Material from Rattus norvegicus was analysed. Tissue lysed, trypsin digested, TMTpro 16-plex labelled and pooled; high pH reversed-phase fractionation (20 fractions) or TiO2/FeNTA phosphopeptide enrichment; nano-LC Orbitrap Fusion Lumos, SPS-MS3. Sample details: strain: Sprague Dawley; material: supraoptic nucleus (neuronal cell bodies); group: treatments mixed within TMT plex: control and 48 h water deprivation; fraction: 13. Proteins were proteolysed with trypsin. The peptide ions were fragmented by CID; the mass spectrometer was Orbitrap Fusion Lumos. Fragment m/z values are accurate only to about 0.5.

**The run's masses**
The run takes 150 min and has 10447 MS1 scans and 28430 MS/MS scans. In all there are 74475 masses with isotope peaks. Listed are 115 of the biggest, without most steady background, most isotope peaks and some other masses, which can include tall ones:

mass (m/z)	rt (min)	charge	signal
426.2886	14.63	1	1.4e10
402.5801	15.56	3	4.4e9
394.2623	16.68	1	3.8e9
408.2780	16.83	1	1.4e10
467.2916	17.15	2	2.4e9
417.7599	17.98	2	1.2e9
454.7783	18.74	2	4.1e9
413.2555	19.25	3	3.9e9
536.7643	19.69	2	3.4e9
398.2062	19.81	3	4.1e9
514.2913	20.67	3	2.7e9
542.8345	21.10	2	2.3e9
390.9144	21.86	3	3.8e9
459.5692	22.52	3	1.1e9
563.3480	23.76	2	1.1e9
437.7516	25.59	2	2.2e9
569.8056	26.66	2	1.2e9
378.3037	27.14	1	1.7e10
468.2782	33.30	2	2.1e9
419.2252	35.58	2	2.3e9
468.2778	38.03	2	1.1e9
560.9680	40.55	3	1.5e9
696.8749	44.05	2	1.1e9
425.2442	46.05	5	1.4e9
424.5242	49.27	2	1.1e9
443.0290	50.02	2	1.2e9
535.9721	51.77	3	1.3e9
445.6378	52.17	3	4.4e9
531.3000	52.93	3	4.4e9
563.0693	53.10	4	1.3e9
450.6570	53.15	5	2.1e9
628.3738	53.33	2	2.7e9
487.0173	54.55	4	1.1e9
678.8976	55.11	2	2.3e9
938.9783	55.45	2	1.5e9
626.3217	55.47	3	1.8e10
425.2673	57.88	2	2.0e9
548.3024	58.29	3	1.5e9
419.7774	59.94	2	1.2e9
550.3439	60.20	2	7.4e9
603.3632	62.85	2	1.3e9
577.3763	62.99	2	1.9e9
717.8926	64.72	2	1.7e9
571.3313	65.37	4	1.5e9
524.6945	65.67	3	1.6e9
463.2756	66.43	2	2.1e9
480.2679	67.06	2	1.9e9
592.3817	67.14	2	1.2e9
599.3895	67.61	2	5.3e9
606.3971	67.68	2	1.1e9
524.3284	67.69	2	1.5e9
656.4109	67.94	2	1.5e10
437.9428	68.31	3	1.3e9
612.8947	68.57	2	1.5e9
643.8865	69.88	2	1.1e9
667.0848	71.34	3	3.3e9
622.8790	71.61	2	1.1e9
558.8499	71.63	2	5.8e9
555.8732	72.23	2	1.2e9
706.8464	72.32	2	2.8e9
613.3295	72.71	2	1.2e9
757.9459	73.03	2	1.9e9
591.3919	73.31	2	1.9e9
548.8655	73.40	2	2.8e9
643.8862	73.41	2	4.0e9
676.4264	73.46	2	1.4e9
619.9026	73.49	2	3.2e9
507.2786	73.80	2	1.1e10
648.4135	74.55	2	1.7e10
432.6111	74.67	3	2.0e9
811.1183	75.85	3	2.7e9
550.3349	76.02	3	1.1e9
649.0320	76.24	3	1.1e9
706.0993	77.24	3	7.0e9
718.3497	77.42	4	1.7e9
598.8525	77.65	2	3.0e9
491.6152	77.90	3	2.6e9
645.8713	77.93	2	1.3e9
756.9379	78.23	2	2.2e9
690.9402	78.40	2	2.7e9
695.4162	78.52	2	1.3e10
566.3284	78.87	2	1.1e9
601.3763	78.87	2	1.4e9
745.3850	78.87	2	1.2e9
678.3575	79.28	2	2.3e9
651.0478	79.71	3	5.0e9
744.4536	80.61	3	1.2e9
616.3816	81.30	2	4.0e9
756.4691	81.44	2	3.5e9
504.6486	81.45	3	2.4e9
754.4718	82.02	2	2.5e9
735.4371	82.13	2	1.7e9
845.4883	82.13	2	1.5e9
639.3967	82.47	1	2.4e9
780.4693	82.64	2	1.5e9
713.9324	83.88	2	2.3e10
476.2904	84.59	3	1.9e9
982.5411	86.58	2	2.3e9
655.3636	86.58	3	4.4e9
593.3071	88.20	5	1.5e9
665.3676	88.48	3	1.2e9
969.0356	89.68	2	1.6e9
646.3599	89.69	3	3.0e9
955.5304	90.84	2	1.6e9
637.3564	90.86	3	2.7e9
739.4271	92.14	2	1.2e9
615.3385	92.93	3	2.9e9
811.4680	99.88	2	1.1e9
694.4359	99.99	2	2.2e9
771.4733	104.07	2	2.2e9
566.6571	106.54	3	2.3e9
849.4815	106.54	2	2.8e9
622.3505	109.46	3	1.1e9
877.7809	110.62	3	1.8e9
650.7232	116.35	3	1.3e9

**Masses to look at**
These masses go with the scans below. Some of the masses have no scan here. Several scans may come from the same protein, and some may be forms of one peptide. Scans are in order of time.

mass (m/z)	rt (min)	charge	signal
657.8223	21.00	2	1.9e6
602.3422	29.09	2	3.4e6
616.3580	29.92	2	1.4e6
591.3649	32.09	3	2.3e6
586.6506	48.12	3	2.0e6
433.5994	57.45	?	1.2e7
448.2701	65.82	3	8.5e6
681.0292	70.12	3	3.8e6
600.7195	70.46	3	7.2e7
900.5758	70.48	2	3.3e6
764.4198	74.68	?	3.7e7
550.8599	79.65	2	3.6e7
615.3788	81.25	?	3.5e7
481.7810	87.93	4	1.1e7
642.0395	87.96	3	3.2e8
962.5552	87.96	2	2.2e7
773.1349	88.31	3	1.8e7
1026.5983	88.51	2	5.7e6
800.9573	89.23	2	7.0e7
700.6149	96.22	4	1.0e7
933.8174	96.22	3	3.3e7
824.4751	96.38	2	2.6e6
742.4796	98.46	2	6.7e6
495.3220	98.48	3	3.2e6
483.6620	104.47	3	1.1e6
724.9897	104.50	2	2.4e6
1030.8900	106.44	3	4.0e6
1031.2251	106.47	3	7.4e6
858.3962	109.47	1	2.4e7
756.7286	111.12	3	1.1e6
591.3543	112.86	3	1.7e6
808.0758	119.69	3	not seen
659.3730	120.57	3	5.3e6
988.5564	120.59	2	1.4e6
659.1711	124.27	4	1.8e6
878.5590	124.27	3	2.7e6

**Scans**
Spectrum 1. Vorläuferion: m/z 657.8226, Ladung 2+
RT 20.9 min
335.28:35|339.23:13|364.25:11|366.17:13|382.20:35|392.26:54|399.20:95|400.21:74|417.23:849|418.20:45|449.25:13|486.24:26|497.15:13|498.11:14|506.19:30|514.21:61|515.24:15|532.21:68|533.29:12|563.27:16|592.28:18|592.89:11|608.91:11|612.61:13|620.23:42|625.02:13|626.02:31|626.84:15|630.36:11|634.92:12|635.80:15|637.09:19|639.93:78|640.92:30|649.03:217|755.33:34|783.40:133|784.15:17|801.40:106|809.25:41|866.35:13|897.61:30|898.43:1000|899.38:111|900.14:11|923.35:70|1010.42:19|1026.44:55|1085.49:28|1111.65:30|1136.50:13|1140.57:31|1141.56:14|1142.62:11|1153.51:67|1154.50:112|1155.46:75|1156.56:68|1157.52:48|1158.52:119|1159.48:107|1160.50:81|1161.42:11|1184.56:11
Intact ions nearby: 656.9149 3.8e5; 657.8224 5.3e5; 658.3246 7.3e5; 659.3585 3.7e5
Interpreted peaks: 392.26: b1+; 399.20: y3-H2O+; 417.23: y3+; 418.20: y3+ iso1; 506.19: b3+; 514.21: y4-H2O+; 532.21: y4+; 533.29: y4+ iso1; 620.23: b5+; 649.03: precursor-H2O++; 755.33: a6+; 783.40: b6+; 809.25: y7+; 898.43: b7+; 899.38: b7+ iso1; 923.35: y9+; 1026.44: b8+; 1140.57: b9+; 1141.56: b9+ iso1
What it could be:
1. (+304.21)-SGGGGYN(+0.98)QNR: secure, 98%

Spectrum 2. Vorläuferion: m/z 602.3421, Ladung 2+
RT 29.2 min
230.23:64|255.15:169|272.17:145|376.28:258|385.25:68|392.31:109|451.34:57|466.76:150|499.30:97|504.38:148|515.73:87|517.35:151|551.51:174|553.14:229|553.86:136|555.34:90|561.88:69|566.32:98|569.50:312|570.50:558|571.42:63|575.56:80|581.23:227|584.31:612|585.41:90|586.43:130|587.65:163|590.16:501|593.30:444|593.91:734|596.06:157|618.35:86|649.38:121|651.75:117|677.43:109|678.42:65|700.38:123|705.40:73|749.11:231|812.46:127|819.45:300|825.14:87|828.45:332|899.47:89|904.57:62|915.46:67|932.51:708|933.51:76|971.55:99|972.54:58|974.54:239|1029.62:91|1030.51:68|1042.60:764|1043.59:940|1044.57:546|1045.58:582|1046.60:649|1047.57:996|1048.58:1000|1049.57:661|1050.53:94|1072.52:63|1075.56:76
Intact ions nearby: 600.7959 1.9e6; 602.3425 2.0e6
Interpreted peaks: 255.15: y2-NH3+; 272.17: y2+; 376.28: b1+; 385.25: y3+; 499.30: y4+; 504.38: b2+; 586.43: y5+; 590.16: a3+; 593.30: precursor-H2O++; 618.35: b3+; 700.38: y6+; 705.40: b4+; 819.45: b5+; 828.45: y7+; 904.57: a6+; 915.46: b6-NH3+; 932.51: b6+; 933.51: b6+ iso1; 1029.62: b7+; 1030.51: b7+ iso1
What it could be:
1. (+304.21)-AQNSNLPR: secure, 99%

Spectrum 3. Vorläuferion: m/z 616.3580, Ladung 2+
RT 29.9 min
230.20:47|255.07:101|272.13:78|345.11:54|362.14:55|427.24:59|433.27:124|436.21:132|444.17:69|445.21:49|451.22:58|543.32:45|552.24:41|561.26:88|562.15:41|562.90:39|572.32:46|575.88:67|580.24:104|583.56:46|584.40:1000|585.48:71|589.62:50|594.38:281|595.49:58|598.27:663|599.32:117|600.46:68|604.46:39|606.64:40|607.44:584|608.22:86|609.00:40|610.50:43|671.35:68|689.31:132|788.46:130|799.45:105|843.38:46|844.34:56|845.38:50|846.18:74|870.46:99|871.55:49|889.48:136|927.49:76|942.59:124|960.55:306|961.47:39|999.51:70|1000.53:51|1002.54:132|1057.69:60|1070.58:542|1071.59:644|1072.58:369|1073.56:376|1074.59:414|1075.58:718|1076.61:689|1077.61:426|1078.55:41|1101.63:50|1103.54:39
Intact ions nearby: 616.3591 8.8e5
Interpreted peaks: 255.07: y2-NH3+; 272.13: y2+; 362.14: b1+; 433.27: b2+; 436.21: y8++; 444.17: y4+; 561.26: b3+; 562.15: b3+ iso1; 607.44: precursor-H2O++; 689.31: b4+; 788.46: b5+; 799.45: y7+; 870.46: y8+; 889.48: b6+; 942.59: b7-H2O+; 960.55: b7+; 961.47: b7+ iso1; 1057.69: b8+
What it could be:
1. (+304.21)-GAQQVTAPR: secure, 99%

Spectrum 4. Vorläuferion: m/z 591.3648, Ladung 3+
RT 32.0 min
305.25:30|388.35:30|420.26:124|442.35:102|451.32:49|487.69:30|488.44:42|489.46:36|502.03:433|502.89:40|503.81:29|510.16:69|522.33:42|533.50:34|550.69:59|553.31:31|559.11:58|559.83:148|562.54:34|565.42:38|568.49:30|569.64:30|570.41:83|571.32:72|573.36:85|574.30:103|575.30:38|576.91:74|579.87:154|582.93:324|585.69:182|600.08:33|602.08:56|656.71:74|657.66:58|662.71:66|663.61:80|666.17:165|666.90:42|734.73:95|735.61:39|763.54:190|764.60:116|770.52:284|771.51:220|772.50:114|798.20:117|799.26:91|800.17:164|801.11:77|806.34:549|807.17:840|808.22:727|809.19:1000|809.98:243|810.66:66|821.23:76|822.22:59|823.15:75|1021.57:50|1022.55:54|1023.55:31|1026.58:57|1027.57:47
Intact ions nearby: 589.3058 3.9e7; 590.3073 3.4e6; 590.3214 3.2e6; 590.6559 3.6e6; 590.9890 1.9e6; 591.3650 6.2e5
Interpreted peaks: 442.35: b1+; 502.03: b3++; 570.41: b2+; 574.30: y5+; 575.30: y5+ iso1; 585.69: precursor-H2O+++; 600.08: b5++; 602.08: y8++; 666.17: y9++; 770.52: y7+
What it could be:
1. (+304.21)-HQK(+304.21)PVLTGQR: secure, 99%

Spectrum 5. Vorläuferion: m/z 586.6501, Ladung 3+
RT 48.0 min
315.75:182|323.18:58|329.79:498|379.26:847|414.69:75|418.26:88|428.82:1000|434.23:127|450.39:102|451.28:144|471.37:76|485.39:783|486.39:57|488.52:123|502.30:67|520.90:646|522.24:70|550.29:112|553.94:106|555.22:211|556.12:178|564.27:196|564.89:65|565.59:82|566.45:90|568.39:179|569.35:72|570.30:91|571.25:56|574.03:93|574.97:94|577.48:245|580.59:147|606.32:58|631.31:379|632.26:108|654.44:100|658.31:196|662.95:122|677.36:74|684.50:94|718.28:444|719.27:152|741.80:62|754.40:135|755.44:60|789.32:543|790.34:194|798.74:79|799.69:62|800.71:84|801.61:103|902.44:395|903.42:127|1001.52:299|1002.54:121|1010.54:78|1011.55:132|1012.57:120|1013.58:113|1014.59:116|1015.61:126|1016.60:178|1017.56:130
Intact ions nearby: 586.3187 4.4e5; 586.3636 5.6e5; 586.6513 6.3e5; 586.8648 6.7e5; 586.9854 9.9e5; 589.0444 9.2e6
Interpreted peaks: 329.79: b3++; 379.26: b4++; 428.82: b5++; 434.23: b1+; 485.39: b6++; 520.90: b7++; 564.27: b8++; 580.59: precursor-H2O+++; 631.31: y5+; 632.26: y5+ iso1; 658.31: b3+; 662.95: y12++; 677.36: b10++; 718.28: y6+; 719.27: y6+ iso1; 741.80: b11++; 789.32: y7+; 790.34: y7+ iso1; 902.44: y8+; 903.42: y8+ iso1; 1001.52: y9+; 1002.54: y9+ iso1
What it could be:
1. (+304.21)-ESHVVLASPEETR: secure, 99%

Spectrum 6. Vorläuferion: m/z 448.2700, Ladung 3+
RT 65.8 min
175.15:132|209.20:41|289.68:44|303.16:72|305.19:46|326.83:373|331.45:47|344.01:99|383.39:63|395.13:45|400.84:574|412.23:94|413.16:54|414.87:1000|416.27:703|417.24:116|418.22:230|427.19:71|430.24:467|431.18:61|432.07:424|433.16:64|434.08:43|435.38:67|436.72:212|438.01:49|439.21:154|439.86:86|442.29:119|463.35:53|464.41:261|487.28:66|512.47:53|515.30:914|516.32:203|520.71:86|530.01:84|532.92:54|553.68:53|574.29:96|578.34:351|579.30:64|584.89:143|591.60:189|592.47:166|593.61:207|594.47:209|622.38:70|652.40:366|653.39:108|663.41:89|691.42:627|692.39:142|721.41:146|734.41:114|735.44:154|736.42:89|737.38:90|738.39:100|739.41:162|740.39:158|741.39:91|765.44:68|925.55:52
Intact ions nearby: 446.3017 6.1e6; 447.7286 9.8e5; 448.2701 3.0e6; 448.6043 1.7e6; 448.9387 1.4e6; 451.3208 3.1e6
Interpreted peaks: 175.15: y1+; 303.16: y2+; 326.83: y5++; 383.39: y6++; 414.87: b4++; 416.27: y3+; 417.24: y3+ iso1; 418.22: b1+; 442.29: precursor-H2O+++; 463.35: y7++; 464.41: b5++; 515.30: y4+; 516.32: y4+ iso1; 520.71: b6++; 578.34: b2+; 579.30: b2+ iso1; 584.89: b7++; 652.40: y5+; 653.39: y5+ iso1; 663.41: a3+; 691.42: b3+; 692.39: b3+ iso1; 765.44: y6+; 925.55: y7+
What it could be:
1. (+304.21)-LC(+57.02)IHVIQR: secure, 99%

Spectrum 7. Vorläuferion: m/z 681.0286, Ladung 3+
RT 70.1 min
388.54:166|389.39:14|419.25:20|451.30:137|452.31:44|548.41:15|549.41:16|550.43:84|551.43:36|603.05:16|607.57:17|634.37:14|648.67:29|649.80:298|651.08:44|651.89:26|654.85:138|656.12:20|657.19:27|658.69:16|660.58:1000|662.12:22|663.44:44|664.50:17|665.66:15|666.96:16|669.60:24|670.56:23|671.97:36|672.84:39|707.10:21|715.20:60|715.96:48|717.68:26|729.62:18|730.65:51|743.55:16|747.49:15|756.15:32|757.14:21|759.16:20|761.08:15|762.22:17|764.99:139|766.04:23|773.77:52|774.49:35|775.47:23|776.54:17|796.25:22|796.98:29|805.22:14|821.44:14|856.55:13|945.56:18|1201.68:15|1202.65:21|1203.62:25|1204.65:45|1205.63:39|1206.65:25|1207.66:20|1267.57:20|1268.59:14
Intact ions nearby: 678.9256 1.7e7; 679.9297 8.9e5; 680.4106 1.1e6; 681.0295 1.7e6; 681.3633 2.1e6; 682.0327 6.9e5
Interpreted peaks: none made
What it could be: no peptide assigned

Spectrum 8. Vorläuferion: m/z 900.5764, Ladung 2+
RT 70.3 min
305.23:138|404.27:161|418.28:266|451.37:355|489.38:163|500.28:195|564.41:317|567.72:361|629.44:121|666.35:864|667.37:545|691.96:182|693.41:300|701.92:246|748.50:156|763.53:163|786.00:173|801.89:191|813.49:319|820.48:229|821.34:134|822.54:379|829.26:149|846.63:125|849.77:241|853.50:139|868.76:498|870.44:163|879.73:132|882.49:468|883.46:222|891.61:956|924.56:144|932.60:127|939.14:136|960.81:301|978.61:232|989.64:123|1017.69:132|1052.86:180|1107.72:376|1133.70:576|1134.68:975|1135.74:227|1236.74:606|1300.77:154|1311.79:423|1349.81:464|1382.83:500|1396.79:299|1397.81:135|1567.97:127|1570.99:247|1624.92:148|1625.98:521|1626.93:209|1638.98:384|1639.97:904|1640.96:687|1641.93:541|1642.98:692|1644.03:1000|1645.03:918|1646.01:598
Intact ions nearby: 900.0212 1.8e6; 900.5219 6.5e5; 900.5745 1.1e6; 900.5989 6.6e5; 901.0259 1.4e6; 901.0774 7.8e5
Interpreted peaks: 418.28: b1+; 451.37: y1+; 489.38: b2+; 564.41: y2+; 691.96: y7++; 693.41: y3+; 822.54: y4+; 891.61: precursor-H2O++; 978.61: b4+; 1107.72: b5+; 1236.74: b6+; 1311.79: y6+; 1349.81: b7+; 1382.83: y7+
What it could be:
1. (+304.21)-LAGK(+304.21)EELK(+304.21): secure, 99%

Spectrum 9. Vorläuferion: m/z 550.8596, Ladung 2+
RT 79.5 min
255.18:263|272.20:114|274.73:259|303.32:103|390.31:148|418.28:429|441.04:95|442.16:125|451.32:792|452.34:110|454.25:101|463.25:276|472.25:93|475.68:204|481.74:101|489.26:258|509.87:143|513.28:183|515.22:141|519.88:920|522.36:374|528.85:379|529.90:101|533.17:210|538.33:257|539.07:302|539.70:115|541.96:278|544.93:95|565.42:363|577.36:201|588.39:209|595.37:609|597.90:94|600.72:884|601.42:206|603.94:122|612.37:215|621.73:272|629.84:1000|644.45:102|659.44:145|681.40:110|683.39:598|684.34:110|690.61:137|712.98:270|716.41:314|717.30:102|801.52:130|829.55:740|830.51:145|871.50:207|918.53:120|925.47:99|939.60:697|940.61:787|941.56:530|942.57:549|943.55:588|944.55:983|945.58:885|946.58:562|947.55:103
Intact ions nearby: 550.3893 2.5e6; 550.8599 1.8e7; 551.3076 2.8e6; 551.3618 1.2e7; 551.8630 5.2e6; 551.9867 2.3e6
Interpreted peaks: 255.18: y2-NH3+; 272.20: y2+; 390.31: a1+; 418.28: b1+; 442.16: y4+; 489.26: b2+; 513.28: y5+; 541.96: precursor-H2O++; 588.39: b3+; 612.37: y6+; 659.44: b4+; 683.39: y7+; 684.34: y7+ iso1; 716.41: b5+; 717.30: b5+ iso1; 829.55: b6+; 830.51: b6+ iso1
What it could be:
1. (+304.21)-LAVAGLPR: secure, 99%

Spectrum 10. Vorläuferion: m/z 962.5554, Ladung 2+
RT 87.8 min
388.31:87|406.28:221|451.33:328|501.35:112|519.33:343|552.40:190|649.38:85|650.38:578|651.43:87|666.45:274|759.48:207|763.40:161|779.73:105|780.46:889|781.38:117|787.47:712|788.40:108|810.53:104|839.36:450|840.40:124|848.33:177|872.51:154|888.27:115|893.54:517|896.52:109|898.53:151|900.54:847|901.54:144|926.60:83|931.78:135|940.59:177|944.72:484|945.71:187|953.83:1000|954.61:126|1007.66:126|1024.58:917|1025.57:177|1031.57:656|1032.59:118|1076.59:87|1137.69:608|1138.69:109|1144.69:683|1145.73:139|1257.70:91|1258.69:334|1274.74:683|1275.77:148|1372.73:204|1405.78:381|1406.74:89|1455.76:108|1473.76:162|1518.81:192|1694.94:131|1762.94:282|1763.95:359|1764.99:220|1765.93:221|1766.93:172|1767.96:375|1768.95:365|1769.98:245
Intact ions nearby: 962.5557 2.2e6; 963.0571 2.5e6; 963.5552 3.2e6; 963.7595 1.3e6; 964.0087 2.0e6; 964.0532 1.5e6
Interpreted peaks: 406.28: b1+; 451.33: y1+; 501.35: b2-H2O+; 519.33: b2+; 552.40: y2+; 649.38: y3-NH3+; 650.38: b3+; 651.43: b3+ iso1; 666.45: y3+; 759.48: a4+; 763.40: y4-NH3+; 780.46: y4+; 781.38: y4+ iso1; 787.47: b4+; 788.40: b4+ iso1; 872.51: a5+; 893.54: y5+; 900.54: b5+; 901.54: b5+ iso1; 953.83: precursor-H2O++; 1024.58: y6+; 1025.57: y6+ iso1; 1031.57: b6+; 1032.59: b6+ iso1; 1137.69: y7+; 1138.69: y7+ iso1; 1144.69: b7+; 1145.73: b7+ iso1; 1257.70: y8-NH3+; 1258.69: b8+; 1274.74: y8+; 1275.77: y8+ iso1; 1372.73: b9+; 1405.78: y9+; 1406.74: y9+ iso1; 1455.76: b10-H2O+; 1473.76: b10+; 1518.81: y10+
What it could be:
1. (+304.21)-TIMHLMINNTK(+304.21): secure, 99%

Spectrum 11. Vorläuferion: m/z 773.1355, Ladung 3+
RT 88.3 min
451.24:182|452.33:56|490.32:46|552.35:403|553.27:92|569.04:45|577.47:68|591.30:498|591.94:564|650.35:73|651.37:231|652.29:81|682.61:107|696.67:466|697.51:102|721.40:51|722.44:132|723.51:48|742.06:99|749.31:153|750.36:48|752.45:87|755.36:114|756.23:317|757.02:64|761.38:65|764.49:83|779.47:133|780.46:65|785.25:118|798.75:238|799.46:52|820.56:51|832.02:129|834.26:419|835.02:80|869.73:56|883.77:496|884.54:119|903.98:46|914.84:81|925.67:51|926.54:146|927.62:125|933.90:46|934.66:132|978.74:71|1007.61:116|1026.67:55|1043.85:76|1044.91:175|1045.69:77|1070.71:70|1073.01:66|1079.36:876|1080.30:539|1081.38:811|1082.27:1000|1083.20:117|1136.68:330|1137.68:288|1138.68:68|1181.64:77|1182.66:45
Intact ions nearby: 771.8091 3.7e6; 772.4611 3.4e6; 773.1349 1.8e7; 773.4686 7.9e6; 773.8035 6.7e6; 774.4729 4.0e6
Interpreted peaks: 451.24: y1+; 452.33: y1+ iso1; 490.32: b2+; 552.35: y2+; 553.27: y2+ iso1; 569.04: y8++; 591.30: b5++; 650.35: b3+; 651.37: y3+; 652.29: y3+ iso1; 696.67: b7++; 721.40: a4+; 722.44: y4+; 723.51: y4+ iso1; 749.31: b4+; 750.36: b4+ iso1; 779.47: y5+; 780.46: y5+ iso1; 785.25: y9++; 798.75: b9++; 834.26: b10++; 883.77: b11++; 914.84: y11++; 926.54: y6+; 978.74: y12++; 1136.68: y8+; 1137.68: y8+ iso1; 1181.64: b5+; 1182.66: b5+ iso1
What it could be:
1. (+304.21)-GQC(+57.02)VK(+304.21)PLFGAVTK(+304.21): secure, 99%

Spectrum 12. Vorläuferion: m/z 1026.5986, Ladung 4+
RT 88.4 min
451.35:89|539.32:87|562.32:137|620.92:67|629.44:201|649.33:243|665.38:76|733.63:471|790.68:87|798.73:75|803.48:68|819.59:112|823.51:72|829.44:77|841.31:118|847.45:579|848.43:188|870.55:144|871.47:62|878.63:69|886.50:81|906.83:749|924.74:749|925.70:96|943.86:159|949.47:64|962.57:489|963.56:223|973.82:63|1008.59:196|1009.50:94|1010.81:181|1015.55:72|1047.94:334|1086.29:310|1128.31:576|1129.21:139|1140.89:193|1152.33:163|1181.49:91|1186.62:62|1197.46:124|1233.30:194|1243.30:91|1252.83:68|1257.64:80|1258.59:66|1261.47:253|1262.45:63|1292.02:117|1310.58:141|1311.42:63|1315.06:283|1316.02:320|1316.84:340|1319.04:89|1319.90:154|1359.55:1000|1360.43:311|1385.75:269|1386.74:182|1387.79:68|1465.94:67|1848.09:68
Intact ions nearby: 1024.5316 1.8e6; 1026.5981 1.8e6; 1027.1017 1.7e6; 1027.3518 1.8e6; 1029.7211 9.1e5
Interpreted peaks: 451.35: y1+; 562.32: b3+; 629.44: b11++; 649.33: b4+; 665.38: y3+; 733.63: y8++; 829.44: b6-H2O+; 841.31: y16+++; 847.45: b6+; 848.43: b6+ iso1; 906.83: y18+++; 924.74: y12++; 949.47: y19+++; 962.57: y6+; 963.56: y6+ iso1; 1015.55: b8+; 1047.94: b24+++; 1086.29: y24+++; 1128.31: b18++; 1140.89: y13++ or b27-H2O+++; 1152.33: y26+++; 1186.62: b10+; 1197.46: y14++; 1243.30: y29+++; 1257.64: b11+; 1258.59: b11+ iso1; 1261.47: y16++; 1319.04: b22++; 1359.55: y18++; 1385.75: b12+; 1386.74: b12+ iso1; 1465.94: y8+; 1848.09: y12+
What it could be:
1. (+304.21)-AGESPTPAGNAQPVGALK(+304.21)PIGN(+0.98)AK(+304.21)PAETLK(+304.21) at M+1: probable, 90%

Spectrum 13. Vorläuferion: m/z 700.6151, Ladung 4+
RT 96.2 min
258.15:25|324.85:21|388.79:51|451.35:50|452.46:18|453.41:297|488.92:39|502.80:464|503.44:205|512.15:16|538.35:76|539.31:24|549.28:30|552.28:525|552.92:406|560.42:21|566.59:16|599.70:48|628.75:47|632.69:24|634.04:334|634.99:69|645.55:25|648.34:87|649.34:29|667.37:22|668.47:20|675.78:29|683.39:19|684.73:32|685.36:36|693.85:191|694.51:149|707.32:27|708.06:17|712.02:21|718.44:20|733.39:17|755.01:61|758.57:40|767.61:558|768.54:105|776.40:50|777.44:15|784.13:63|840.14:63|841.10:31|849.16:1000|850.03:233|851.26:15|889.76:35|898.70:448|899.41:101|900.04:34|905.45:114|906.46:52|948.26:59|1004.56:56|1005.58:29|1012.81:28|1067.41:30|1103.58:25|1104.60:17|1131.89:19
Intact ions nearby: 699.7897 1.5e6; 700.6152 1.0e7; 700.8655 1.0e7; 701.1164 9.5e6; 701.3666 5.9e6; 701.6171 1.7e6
Interpreted peaks: 451.35: y1+; 452.46: y1+ iso1; 453.41: b5++; 502.80: y6++ or b6++; 538.35: y2+; 539.31: y2+ iso1; 549.28: b2+; 552.28: b7++; 634.04: b8++; 645.55: y9++; 648.34: b3+; 667.37: y3+; 693.85: y10++; 707.32: b9++; 767.61: y11++; 776.40: b4+; 777.44: b4+ iso1; 849.16: y12++; 898.70: y13++ or b13++; 905.45: b5+; 906.46: b5+ iso1; 1103.58: b7+; 1104.60: b7+ iso1
What it could be:
1. (+304.21)-DEVQEVVYFPAVDHEAESK(+304.21): secure, 99%

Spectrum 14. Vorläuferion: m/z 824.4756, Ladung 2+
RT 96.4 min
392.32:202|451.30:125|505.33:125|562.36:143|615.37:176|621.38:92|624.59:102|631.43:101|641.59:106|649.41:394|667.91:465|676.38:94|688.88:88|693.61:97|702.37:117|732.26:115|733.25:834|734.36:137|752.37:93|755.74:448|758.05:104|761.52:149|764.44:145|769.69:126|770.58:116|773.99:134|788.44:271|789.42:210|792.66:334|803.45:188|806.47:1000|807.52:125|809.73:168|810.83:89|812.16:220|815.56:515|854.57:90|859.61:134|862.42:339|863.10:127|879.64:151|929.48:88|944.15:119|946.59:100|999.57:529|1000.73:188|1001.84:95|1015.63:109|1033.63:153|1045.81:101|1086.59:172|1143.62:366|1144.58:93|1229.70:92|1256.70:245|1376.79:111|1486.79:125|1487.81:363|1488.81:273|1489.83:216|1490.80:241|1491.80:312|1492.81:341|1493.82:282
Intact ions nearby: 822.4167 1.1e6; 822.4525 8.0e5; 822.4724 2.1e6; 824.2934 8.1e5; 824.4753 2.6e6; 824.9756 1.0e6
Interpreted peaks: 392.32: b1+; 505.33: b2+; 562.36: b3+; 615.37: y5+; 621.38: a4+; 631.43: b4-H2O+; 649.41: b4+; 702.37: y6+; 789.42: y7+; 815.56: precursor-H2O++; 859.61: b6+; 946.59: b7+; 999.57: y9+; 1000.73: y9+ iso1; 1015.63: b8-H2O+; 1033.63: b8+; 1086.59: y10+; 1143.62: y11+; 1144.58: y11+ iso1; 1229.70: b10+; 1256.70: y12+; 1376.79: b11+
What it could be:
1. (+304.21)-SLGSPLSSPVFPR: secure, 99%

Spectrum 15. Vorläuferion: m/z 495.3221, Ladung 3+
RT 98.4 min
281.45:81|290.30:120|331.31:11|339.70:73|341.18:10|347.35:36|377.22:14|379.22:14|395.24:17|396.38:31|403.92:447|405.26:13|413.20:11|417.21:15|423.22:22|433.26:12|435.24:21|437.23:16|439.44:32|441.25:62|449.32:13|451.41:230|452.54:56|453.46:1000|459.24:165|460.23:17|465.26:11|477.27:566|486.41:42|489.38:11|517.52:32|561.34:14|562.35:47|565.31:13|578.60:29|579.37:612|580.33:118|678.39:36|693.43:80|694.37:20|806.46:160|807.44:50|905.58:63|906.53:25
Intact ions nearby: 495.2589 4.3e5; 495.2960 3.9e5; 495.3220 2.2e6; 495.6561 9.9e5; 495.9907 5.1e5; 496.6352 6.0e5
Interpreted peaks: 290.30: y2++; 339.70: y3++; 396.38: y4++; 403.92: b4++; 451.41: y1+; 452.54: y1+ iso1; 453.46: b5++; 562.35: y2-NH3+; 579.37: y2+; 580.33: y2+ iso1; 678.39: y3+; 693.43: b3+; 694.37: b3+ iso1; 806.46: b4+; 807.44: b4+ iso1; 905.58: b5+; 906.53: b5+ iso1
What it could be:
1. (+304.21)-FIQLVQK(+304.21): secure, 99%

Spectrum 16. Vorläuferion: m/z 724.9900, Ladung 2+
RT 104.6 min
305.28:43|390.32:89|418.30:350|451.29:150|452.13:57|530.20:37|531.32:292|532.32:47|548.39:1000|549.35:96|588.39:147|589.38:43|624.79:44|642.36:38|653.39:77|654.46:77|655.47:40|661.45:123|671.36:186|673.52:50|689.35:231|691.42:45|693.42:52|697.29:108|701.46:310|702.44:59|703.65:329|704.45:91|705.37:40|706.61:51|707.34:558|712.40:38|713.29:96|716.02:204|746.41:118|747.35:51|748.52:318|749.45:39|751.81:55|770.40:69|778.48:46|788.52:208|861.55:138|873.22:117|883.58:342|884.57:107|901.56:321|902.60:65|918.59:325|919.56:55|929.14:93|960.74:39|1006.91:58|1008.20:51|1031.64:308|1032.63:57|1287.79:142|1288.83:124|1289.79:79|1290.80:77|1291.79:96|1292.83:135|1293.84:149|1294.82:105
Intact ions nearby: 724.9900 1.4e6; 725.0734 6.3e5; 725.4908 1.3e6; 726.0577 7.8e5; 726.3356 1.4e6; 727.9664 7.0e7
Interpreted peaks: 390.32: a1+; 418.30: b1+; 451.29: y1+; 452.13: y1+ iso1; 531.32: b2+; 532.32: b2+ iso1; 548.39: y2+; 549.35: y2+ iso1; 588.39: b3+; 589.38: b3+ iso1; 661.45: y3+; 673.52: a4+; 701.46: b4+; 702.44: b4+ iso1; 716.02: precursor-H2O++; 748.52: y4+; 749.45: y4+ iso1; 770.40: b5-H2O+; 788.52: b5+; 861.55: y5+; 883.58: b6-H2O+; 884.57: b6-H2O+ iso1; 901.56: b6+; 902.60: b6+ iso1; 918.59: y6+; 919.56: y6+ iso1; 1031.64: y7+; 1032.63: y7+ iso1
What it could be:
1. (+304.21)-LIGISLPK(+304.21): secure, 99%

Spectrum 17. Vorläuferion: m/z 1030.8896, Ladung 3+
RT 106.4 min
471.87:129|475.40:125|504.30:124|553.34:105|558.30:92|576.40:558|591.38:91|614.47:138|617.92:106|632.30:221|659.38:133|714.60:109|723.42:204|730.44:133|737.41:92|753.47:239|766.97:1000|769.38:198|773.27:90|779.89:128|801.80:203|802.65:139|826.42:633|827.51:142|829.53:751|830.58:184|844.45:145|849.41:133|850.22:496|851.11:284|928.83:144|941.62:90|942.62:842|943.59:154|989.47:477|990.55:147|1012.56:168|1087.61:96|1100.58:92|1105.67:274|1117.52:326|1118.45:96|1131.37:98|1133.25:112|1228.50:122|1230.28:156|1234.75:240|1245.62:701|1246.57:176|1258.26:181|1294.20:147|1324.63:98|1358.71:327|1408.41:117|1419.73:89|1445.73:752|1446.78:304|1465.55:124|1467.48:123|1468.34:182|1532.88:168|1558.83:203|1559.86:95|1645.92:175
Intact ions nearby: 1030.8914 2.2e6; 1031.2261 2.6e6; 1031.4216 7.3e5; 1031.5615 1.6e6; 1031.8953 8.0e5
Interpreted peaks: 475.40: b2+; 504.30: y4+; 558.30: y14+++ or b3-H2O+; 576.40: b3+; 632.30: y5+; 723.42: y12++; 730.44: b5+; 766.97: b12++; 769.38: y6+; 779.89: y13++; 826.42: y7+; 827.51: y7+ iso1; 829.53: b6+; 830.58: b6+ iso1; 942.62: b7+; 943.59: b7+ iso1; 989.47: y8+; 990.55: y8+ iso1; 1087.61: b8-H2O+; 1105.67: b8+; 1117.52: y9+; 1118.45: y9+ iso1; 1133.25: b18++; 1230.28: b20++; 1234.75: b9+; 1245.62: y10+; 1246.57: y10+ iso1; 1258.26: y22++; 1294.20: b21++; 1358.71: y11+; 1408.41: b23++; 1419.73: b11+; 1445.73: y12+; 1446.78: y12+ iso1; 1532.88: b12+; 1558.83: y13+; 1559.86: y13+ iso1; 1645.92: b13+
What it could be:
1. (+304.21)-GLTPGVIYEGQLISIQQYGHQEVTR: secure, 99%

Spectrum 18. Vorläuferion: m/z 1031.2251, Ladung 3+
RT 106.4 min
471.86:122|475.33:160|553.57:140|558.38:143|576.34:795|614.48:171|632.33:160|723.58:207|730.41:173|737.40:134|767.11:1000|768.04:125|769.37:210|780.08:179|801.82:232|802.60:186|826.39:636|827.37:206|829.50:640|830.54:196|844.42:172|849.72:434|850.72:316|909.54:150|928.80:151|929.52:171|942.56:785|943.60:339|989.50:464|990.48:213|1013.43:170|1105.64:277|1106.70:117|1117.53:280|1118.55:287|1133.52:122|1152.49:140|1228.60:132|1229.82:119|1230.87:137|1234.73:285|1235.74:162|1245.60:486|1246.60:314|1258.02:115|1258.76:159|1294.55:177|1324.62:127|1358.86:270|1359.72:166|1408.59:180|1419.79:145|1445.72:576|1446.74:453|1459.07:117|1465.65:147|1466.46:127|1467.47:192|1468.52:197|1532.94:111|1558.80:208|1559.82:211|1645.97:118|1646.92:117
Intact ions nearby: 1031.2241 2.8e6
Interpreted peaks: 475.33: b2+; 558.38: b3-H2O+; 576.34: b3+; 632.33: y5+; 723.58: y12++; 730.41: b5+; 767.11: b12++; 769.37: y6+; 780.08: y13++; 826.39: y7+; 827.37: y7+ iso1; 829.50: b6+; 830.54: b6+ iso1; 942.56: b7+; 943.60: b7+ iso1; 989.50: y8+; 990.48: y8+ iso1; 1105.64: b8+; 1106.70: b8+ iso1; 1117.53: y9+; 1228.60: y10-NH3+; 1234.73: b9+; 1235.74: b9+ iso1; 1245.60: y10+; 1246.60: y10+ iso1; 1258.02: y22++; 1358.86: b22++; 1408.59: b23++; 1419.79: b11+; 1445.72: y12+; 1446.74: y12+ iso1; 1459.07: b24++; 1532.94: b12+; 1558.80: y13+; 1559.82: y13+ iso1; 1645.97: b13+; 1646.92: b13+ iso1
What it could be:
1. (+304.21)-GLTPGVIYEGQLISIQQYGHQEVTR at M+1: secure, 98%

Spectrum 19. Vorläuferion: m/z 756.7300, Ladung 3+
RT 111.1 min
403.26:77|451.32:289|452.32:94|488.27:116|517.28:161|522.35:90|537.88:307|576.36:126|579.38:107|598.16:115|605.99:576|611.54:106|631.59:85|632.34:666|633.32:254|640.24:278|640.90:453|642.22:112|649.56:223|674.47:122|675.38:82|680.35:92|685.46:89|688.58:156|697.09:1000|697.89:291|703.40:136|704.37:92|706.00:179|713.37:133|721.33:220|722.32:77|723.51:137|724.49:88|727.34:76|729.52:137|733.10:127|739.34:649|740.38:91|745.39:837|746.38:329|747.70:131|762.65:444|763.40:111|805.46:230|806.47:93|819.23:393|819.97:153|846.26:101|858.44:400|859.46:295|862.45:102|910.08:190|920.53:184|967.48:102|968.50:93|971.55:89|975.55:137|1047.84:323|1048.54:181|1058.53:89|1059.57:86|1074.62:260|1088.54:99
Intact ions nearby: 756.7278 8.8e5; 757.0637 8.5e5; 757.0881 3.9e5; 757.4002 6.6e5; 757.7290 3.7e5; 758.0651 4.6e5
Interpreted peaks: 517.28: y4+; 576.36: b3+; 605.99: b8++; 632.34: y5+; 633.32: y5+ iso1; 649.56: b9++; 697.09: b10-H2O++; 706.00: b10++; 723.51: b4+; 727.34: y6-H2O+; 745.39: y6+; 746.38: y6+ iso1; 762.65: b11++; 819.23: b12++; 858.44: y7+; 967.48: b6+; 971.55: y8+; 1047.84: b16++; 1058.53: y9+
What it could be:
1. (+304.21)-ATVFDENESLLLDDNIR: secure, 99%

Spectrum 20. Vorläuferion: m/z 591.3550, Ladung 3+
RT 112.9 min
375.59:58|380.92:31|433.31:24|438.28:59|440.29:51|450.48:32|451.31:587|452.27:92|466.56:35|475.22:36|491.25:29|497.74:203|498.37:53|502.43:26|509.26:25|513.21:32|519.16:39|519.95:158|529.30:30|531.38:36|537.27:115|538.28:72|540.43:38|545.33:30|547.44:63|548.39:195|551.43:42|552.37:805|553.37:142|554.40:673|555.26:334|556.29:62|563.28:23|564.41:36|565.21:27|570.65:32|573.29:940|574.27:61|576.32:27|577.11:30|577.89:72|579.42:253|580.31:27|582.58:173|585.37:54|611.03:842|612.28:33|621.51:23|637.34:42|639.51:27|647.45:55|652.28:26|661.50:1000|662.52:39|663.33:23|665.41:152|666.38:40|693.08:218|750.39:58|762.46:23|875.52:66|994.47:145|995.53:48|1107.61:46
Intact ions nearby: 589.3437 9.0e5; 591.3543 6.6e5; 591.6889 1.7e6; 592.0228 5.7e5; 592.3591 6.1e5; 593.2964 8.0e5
Interpreted peaks: 451.31: y1+; 452.27: y1+ iso1; 497.74: b6++; 552.37: y2+; 553.37: y2+ iso1; 554.40: b7++; 611.03: b8++; 637.34: b3+; 647.45: y3-H2O+; 661.50: b9++; 665.41: y3+; 666.38: y3+ iso1; 750.39: b4+; 994.47: b6+; 995.53: b6+ iso1; 1107.61: b7+
What it could be:
1. (+304.21)-GQFIEDLITK(+304.21): secure, 99%

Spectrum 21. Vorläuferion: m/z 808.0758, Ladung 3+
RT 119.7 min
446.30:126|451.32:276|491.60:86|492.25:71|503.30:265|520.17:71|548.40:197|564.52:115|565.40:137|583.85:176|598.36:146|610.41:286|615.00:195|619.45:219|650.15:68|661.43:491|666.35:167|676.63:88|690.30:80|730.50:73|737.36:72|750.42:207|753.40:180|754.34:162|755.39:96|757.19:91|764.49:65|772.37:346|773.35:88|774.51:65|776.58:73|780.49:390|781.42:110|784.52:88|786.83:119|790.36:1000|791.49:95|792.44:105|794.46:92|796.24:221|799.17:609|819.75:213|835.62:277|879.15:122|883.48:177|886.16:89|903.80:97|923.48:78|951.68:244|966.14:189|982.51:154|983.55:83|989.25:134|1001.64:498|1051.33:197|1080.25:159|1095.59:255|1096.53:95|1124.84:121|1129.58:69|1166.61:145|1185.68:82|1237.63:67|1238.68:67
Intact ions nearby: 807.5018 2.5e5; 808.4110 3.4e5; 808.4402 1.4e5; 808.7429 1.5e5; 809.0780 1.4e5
Interpreted peaks: 446.30: y4+; 503.30: y5+; 666.35: y6+; 750.42: b11++; 753.40: y7+; 784.52: b4+; 792.44: y8-H2O+; 835.62: b13++; 879.15: b14++; 883.48: b5+; 923.48: y9+; 951.68: b15-H2O++; 982.51: b6+; 983.55: b6+ iso1; 989.25: b16++; 1080.25: b18-H2O++; 1095.59: b7+; 1096.53: b7+ iso1; 1124.84: b19++; 1166.61: b8+; 1185.68: y11+; 1237.63: b9+
What it could be:
1. (+304.21)-FDC(+57.02)GVVIAADM(+15.99)LGSYGSLAR: secure, 99%

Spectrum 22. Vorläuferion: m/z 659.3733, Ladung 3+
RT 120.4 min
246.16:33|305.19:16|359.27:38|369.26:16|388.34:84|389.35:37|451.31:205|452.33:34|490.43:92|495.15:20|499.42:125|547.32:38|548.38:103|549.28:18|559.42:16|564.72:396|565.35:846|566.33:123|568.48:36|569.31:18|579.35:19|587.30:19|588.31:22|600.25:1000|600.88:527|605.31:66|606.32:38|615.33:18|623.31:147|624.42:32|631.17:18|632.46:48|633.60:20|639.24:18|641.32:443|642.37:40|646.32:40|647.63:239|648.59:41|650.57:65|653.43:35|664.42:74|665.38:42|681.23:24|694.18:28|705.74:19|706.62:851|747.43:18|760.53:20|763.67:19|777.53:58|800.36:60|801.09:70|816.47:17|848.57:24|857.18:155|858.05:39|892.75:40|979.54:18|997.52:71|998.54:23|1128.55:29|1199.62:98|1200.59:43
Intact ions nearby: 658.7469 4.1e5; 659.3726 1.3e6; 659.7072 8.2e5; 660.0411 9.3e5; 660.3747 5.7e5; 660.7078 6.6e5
Interpreted peaks: 451.31: y1+; 452.33: y1+ iso1; 490.43: y6++ or b6-H2O++; 499.42: b6++; 547.32: y2-H2O+; 548.38: y2-NH3+; 549.28: y2-NH3+ iso1; 564.72: b7++; 565.35: y2+; 566.33: y2+ iso1; 600.25: b8++; 632.46: b3+; 633.60: b3+ iso1; 646.32: y3-H2O+; 664.42: y3+; 665.38: y3+ iso1; 706.62: b10++; 747.43: b4+; 760.53: y4-NH3+; 777.53: y4+; 848.57: y5+; 997.52: b6+; 998.54: b6+ iso1; 1128.55: b7+; 1199.62: b8+; 1200.59: b8+ iso1
What it could be:
1. (+304.21)-N(+0.98)LVDSYMAIVNK(+304.21): probable, 95%

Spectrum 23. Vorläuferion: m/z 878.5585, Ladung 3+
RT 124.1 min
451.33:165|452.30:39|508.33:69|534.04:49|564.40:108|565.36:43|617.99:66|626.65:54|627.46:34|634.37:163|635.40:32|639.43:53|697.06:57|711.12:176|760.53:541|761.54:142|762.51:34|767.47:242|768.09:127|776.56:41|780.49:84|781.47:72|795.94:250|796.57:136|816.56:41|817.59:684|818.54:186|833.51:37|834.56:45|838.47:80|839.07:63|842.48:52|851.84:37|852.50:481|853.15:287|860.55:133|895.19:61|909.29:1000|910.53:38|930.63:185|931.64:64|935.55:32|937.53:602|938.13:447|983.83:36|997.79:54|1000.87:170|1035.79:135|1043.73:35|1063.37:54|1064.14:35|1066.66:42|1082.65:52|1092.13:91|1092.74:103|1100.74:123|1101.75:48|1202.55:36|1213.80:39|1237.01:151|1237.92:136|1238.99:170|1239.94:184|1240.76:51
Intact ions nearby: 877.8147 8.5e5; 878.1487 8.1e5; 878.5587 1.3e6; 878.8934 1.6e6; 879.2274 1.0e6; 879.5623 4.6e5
Interpreted peaks: 451.33: y1+; 452.30: y1+ iso1; 564.40: y2+; 565.36: y2+ iso1; 617.99: b6++; 634.37: b3+; 635.40: b3+ iso1; 711.12: b7++; 760.53: y4+; 761.54: y4+ iso1; 767.47: b8++; 795.94: b9++; 817.59: y5+; 818.54: y5+ iso1; 852.50: b10++; 909.29: b11++; 930.63: y6+; 931.64: y6+ iso1; 937.53: b12++; 1000.87: y13++; 1035.79: b14++; 1043.73: y7+; 1066.66: b4+; 1092.13: b15++; 1100.74: y8+; 1101.75: y8+ iso1; 1213.80: y9+
What it could be:
1. (+304.21)-TIDK(+304.21)PAWLGLLGPVIK(+304.21): secure, 99%

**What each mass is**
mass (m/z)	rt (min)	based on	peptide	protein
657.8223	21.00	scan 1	(+304.21)-SGGGGYN(+0.98)QNR	Hnrnpul1
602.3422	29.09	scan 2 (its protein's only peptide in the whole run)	(+304.21)-AQNSNLPR	Gbp7 (rests on one peptide)
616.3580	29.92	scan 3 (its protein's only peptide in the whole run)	(+304.21)-GAQQVTAPR	Card6 (rests on one peptide)
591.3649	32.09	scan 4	(+304.21)-HQK(+304.21)PVLTGQR	Bzw2
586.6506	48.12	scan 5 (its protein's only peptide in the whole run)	(+304.21)-ESHVVLASPEETR	Vasn (rests on one peptide)
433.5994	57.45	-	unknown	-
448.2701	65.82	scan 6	(+304.21)-LC(+57.02)IHVIQR	Usp34
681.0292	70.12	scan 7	unknown	-
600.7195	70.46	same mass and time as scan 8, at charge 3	(+304.21)-LAGK(+304.21)EELK(+304.21)	Mylk
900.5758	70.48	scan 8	(+304.21)-LAGK(+304.21)EELK(+304.21)	Mylk
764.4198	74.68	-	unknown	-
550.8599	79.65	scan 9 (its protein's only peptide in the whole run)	(+304.21)-LAVAGLPR	Neo1 (rests on one peptide)
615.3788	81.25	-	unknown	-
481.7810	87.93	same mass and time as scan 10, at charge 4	(+304.21)-TIMHLMINNTK(+304.21)	Dnm1 (or a close relative)
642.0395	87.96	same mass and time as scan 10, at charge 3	(+304.21)-TIMHLMINNTK(+304.21)	Dnm1 (or a close relative)
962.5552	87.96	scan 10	(+304.21)-TIMHLMINNTK(+304.21)	Dnm1 (or a close relative)
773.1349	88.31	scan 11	(+304.21)-GQC(+57.02)VK(+304.21)PLFGAVTK(+304.21)	Fbn1
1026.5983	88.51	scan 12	(+304.21)-AGESPTPAGNAQPVGALK(+304.21)PIGN(+0.98)AK(+304.21)PAETLK(+304.21) at M+1	Mylk
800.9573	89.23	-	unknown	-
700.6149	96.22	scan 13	(+304.21)-DEVQEVVYFPAVDHEAESK(+304.21)	Scrn1
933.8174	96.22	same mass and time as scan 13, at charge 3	(+304.21)-DEVQEVVYFPAVDHEAESK(+304.21)	Scrn1
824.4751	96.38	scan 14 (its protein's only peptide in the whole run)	(+304.21)-SLGSPLSSPVFPR	Des (rests on one peptide)
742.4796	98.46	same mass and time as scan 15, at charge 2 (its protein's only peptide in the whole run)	(+304.21)-FIQLVQK(+304.21)	Hectd3 (rests on one peptide)
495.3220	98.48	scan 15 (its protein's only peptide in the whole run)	(+304.21)-FIQLVQK(+304.21)	Hectd3 (rests on one peptide)
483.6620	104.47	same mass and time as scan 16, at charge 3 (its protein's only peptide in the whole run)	(+304.21)-LIGISLPK(+304.21)	Ptprj (rests on one peptide)
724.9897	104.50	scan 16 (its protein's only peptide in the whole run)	(+304.21)-LIGISLPK(+304.21)	Ptprj (rests on one peptide)
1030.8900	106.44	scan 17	(+304.21)-GLTPGVIYEGQLISIQQYGHQEVTR	Fn1
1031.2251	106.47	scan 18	(+304.21)-GLTPGVIYEGQLISIQQYGHQEVTR at M+1	Fn1
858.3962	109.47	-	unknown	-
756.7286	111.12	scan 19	(+304.21)-ATVFDENESLLLDDNIR	Ceruloplasmin (A0A8I6A708)
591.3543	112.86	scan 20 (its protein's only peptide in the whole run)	(+304.21)-GQFIEDLITK(+304.21)	Trip4 (rests on one peptide)
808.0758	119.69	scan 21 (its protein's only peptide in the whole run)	(+304.21)-FDC(+57.02)GVVIAADM(+15.99)LGSYGSLAR	Psmb4 (rests on one peptide)
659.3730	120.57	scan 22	(+304.21)-N(+0.98)LVDSYMAIVNK(+304.21)	Dnm1
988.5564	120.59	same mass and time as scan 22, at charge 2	(+304.21)-N(+0.98)LVDSYMAIVNK(+304.21)	Dnm1
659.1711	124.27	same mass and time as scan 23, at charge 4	(+304.21)-TIDK(+304.21)PAWLGLLGPVIK(+304.21)	Ceruloplasmin (A0A8I6A708)
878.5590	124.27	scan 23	(+304.21)-TIDK(+304.21)PAWLGLLGPVIK(+304.21)	Ceruloplasmin (A0A8I6A708)

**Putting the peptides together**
- Scans 8 and 12: 2 peptides of Myosin light chain kinase, smooth muscle (Mylk, D3ZFU9). These scans cover residues 1003-1032 and 1105-1112 of its 1961 residues.
- Scans 10 and 22: 2 peptides of Dynamin-1 (Dnm1, P21575). These scans cover residues 664-675 and 684-694 of its 864 residues. 1 of the peptides could also come from a close relative.
- Scans 19 and 23: 2 peptides of Ceruloplasmin (Cp, A0A8I6A708). These scans cover residues 83-98 and 576-592 of its 1084 residues.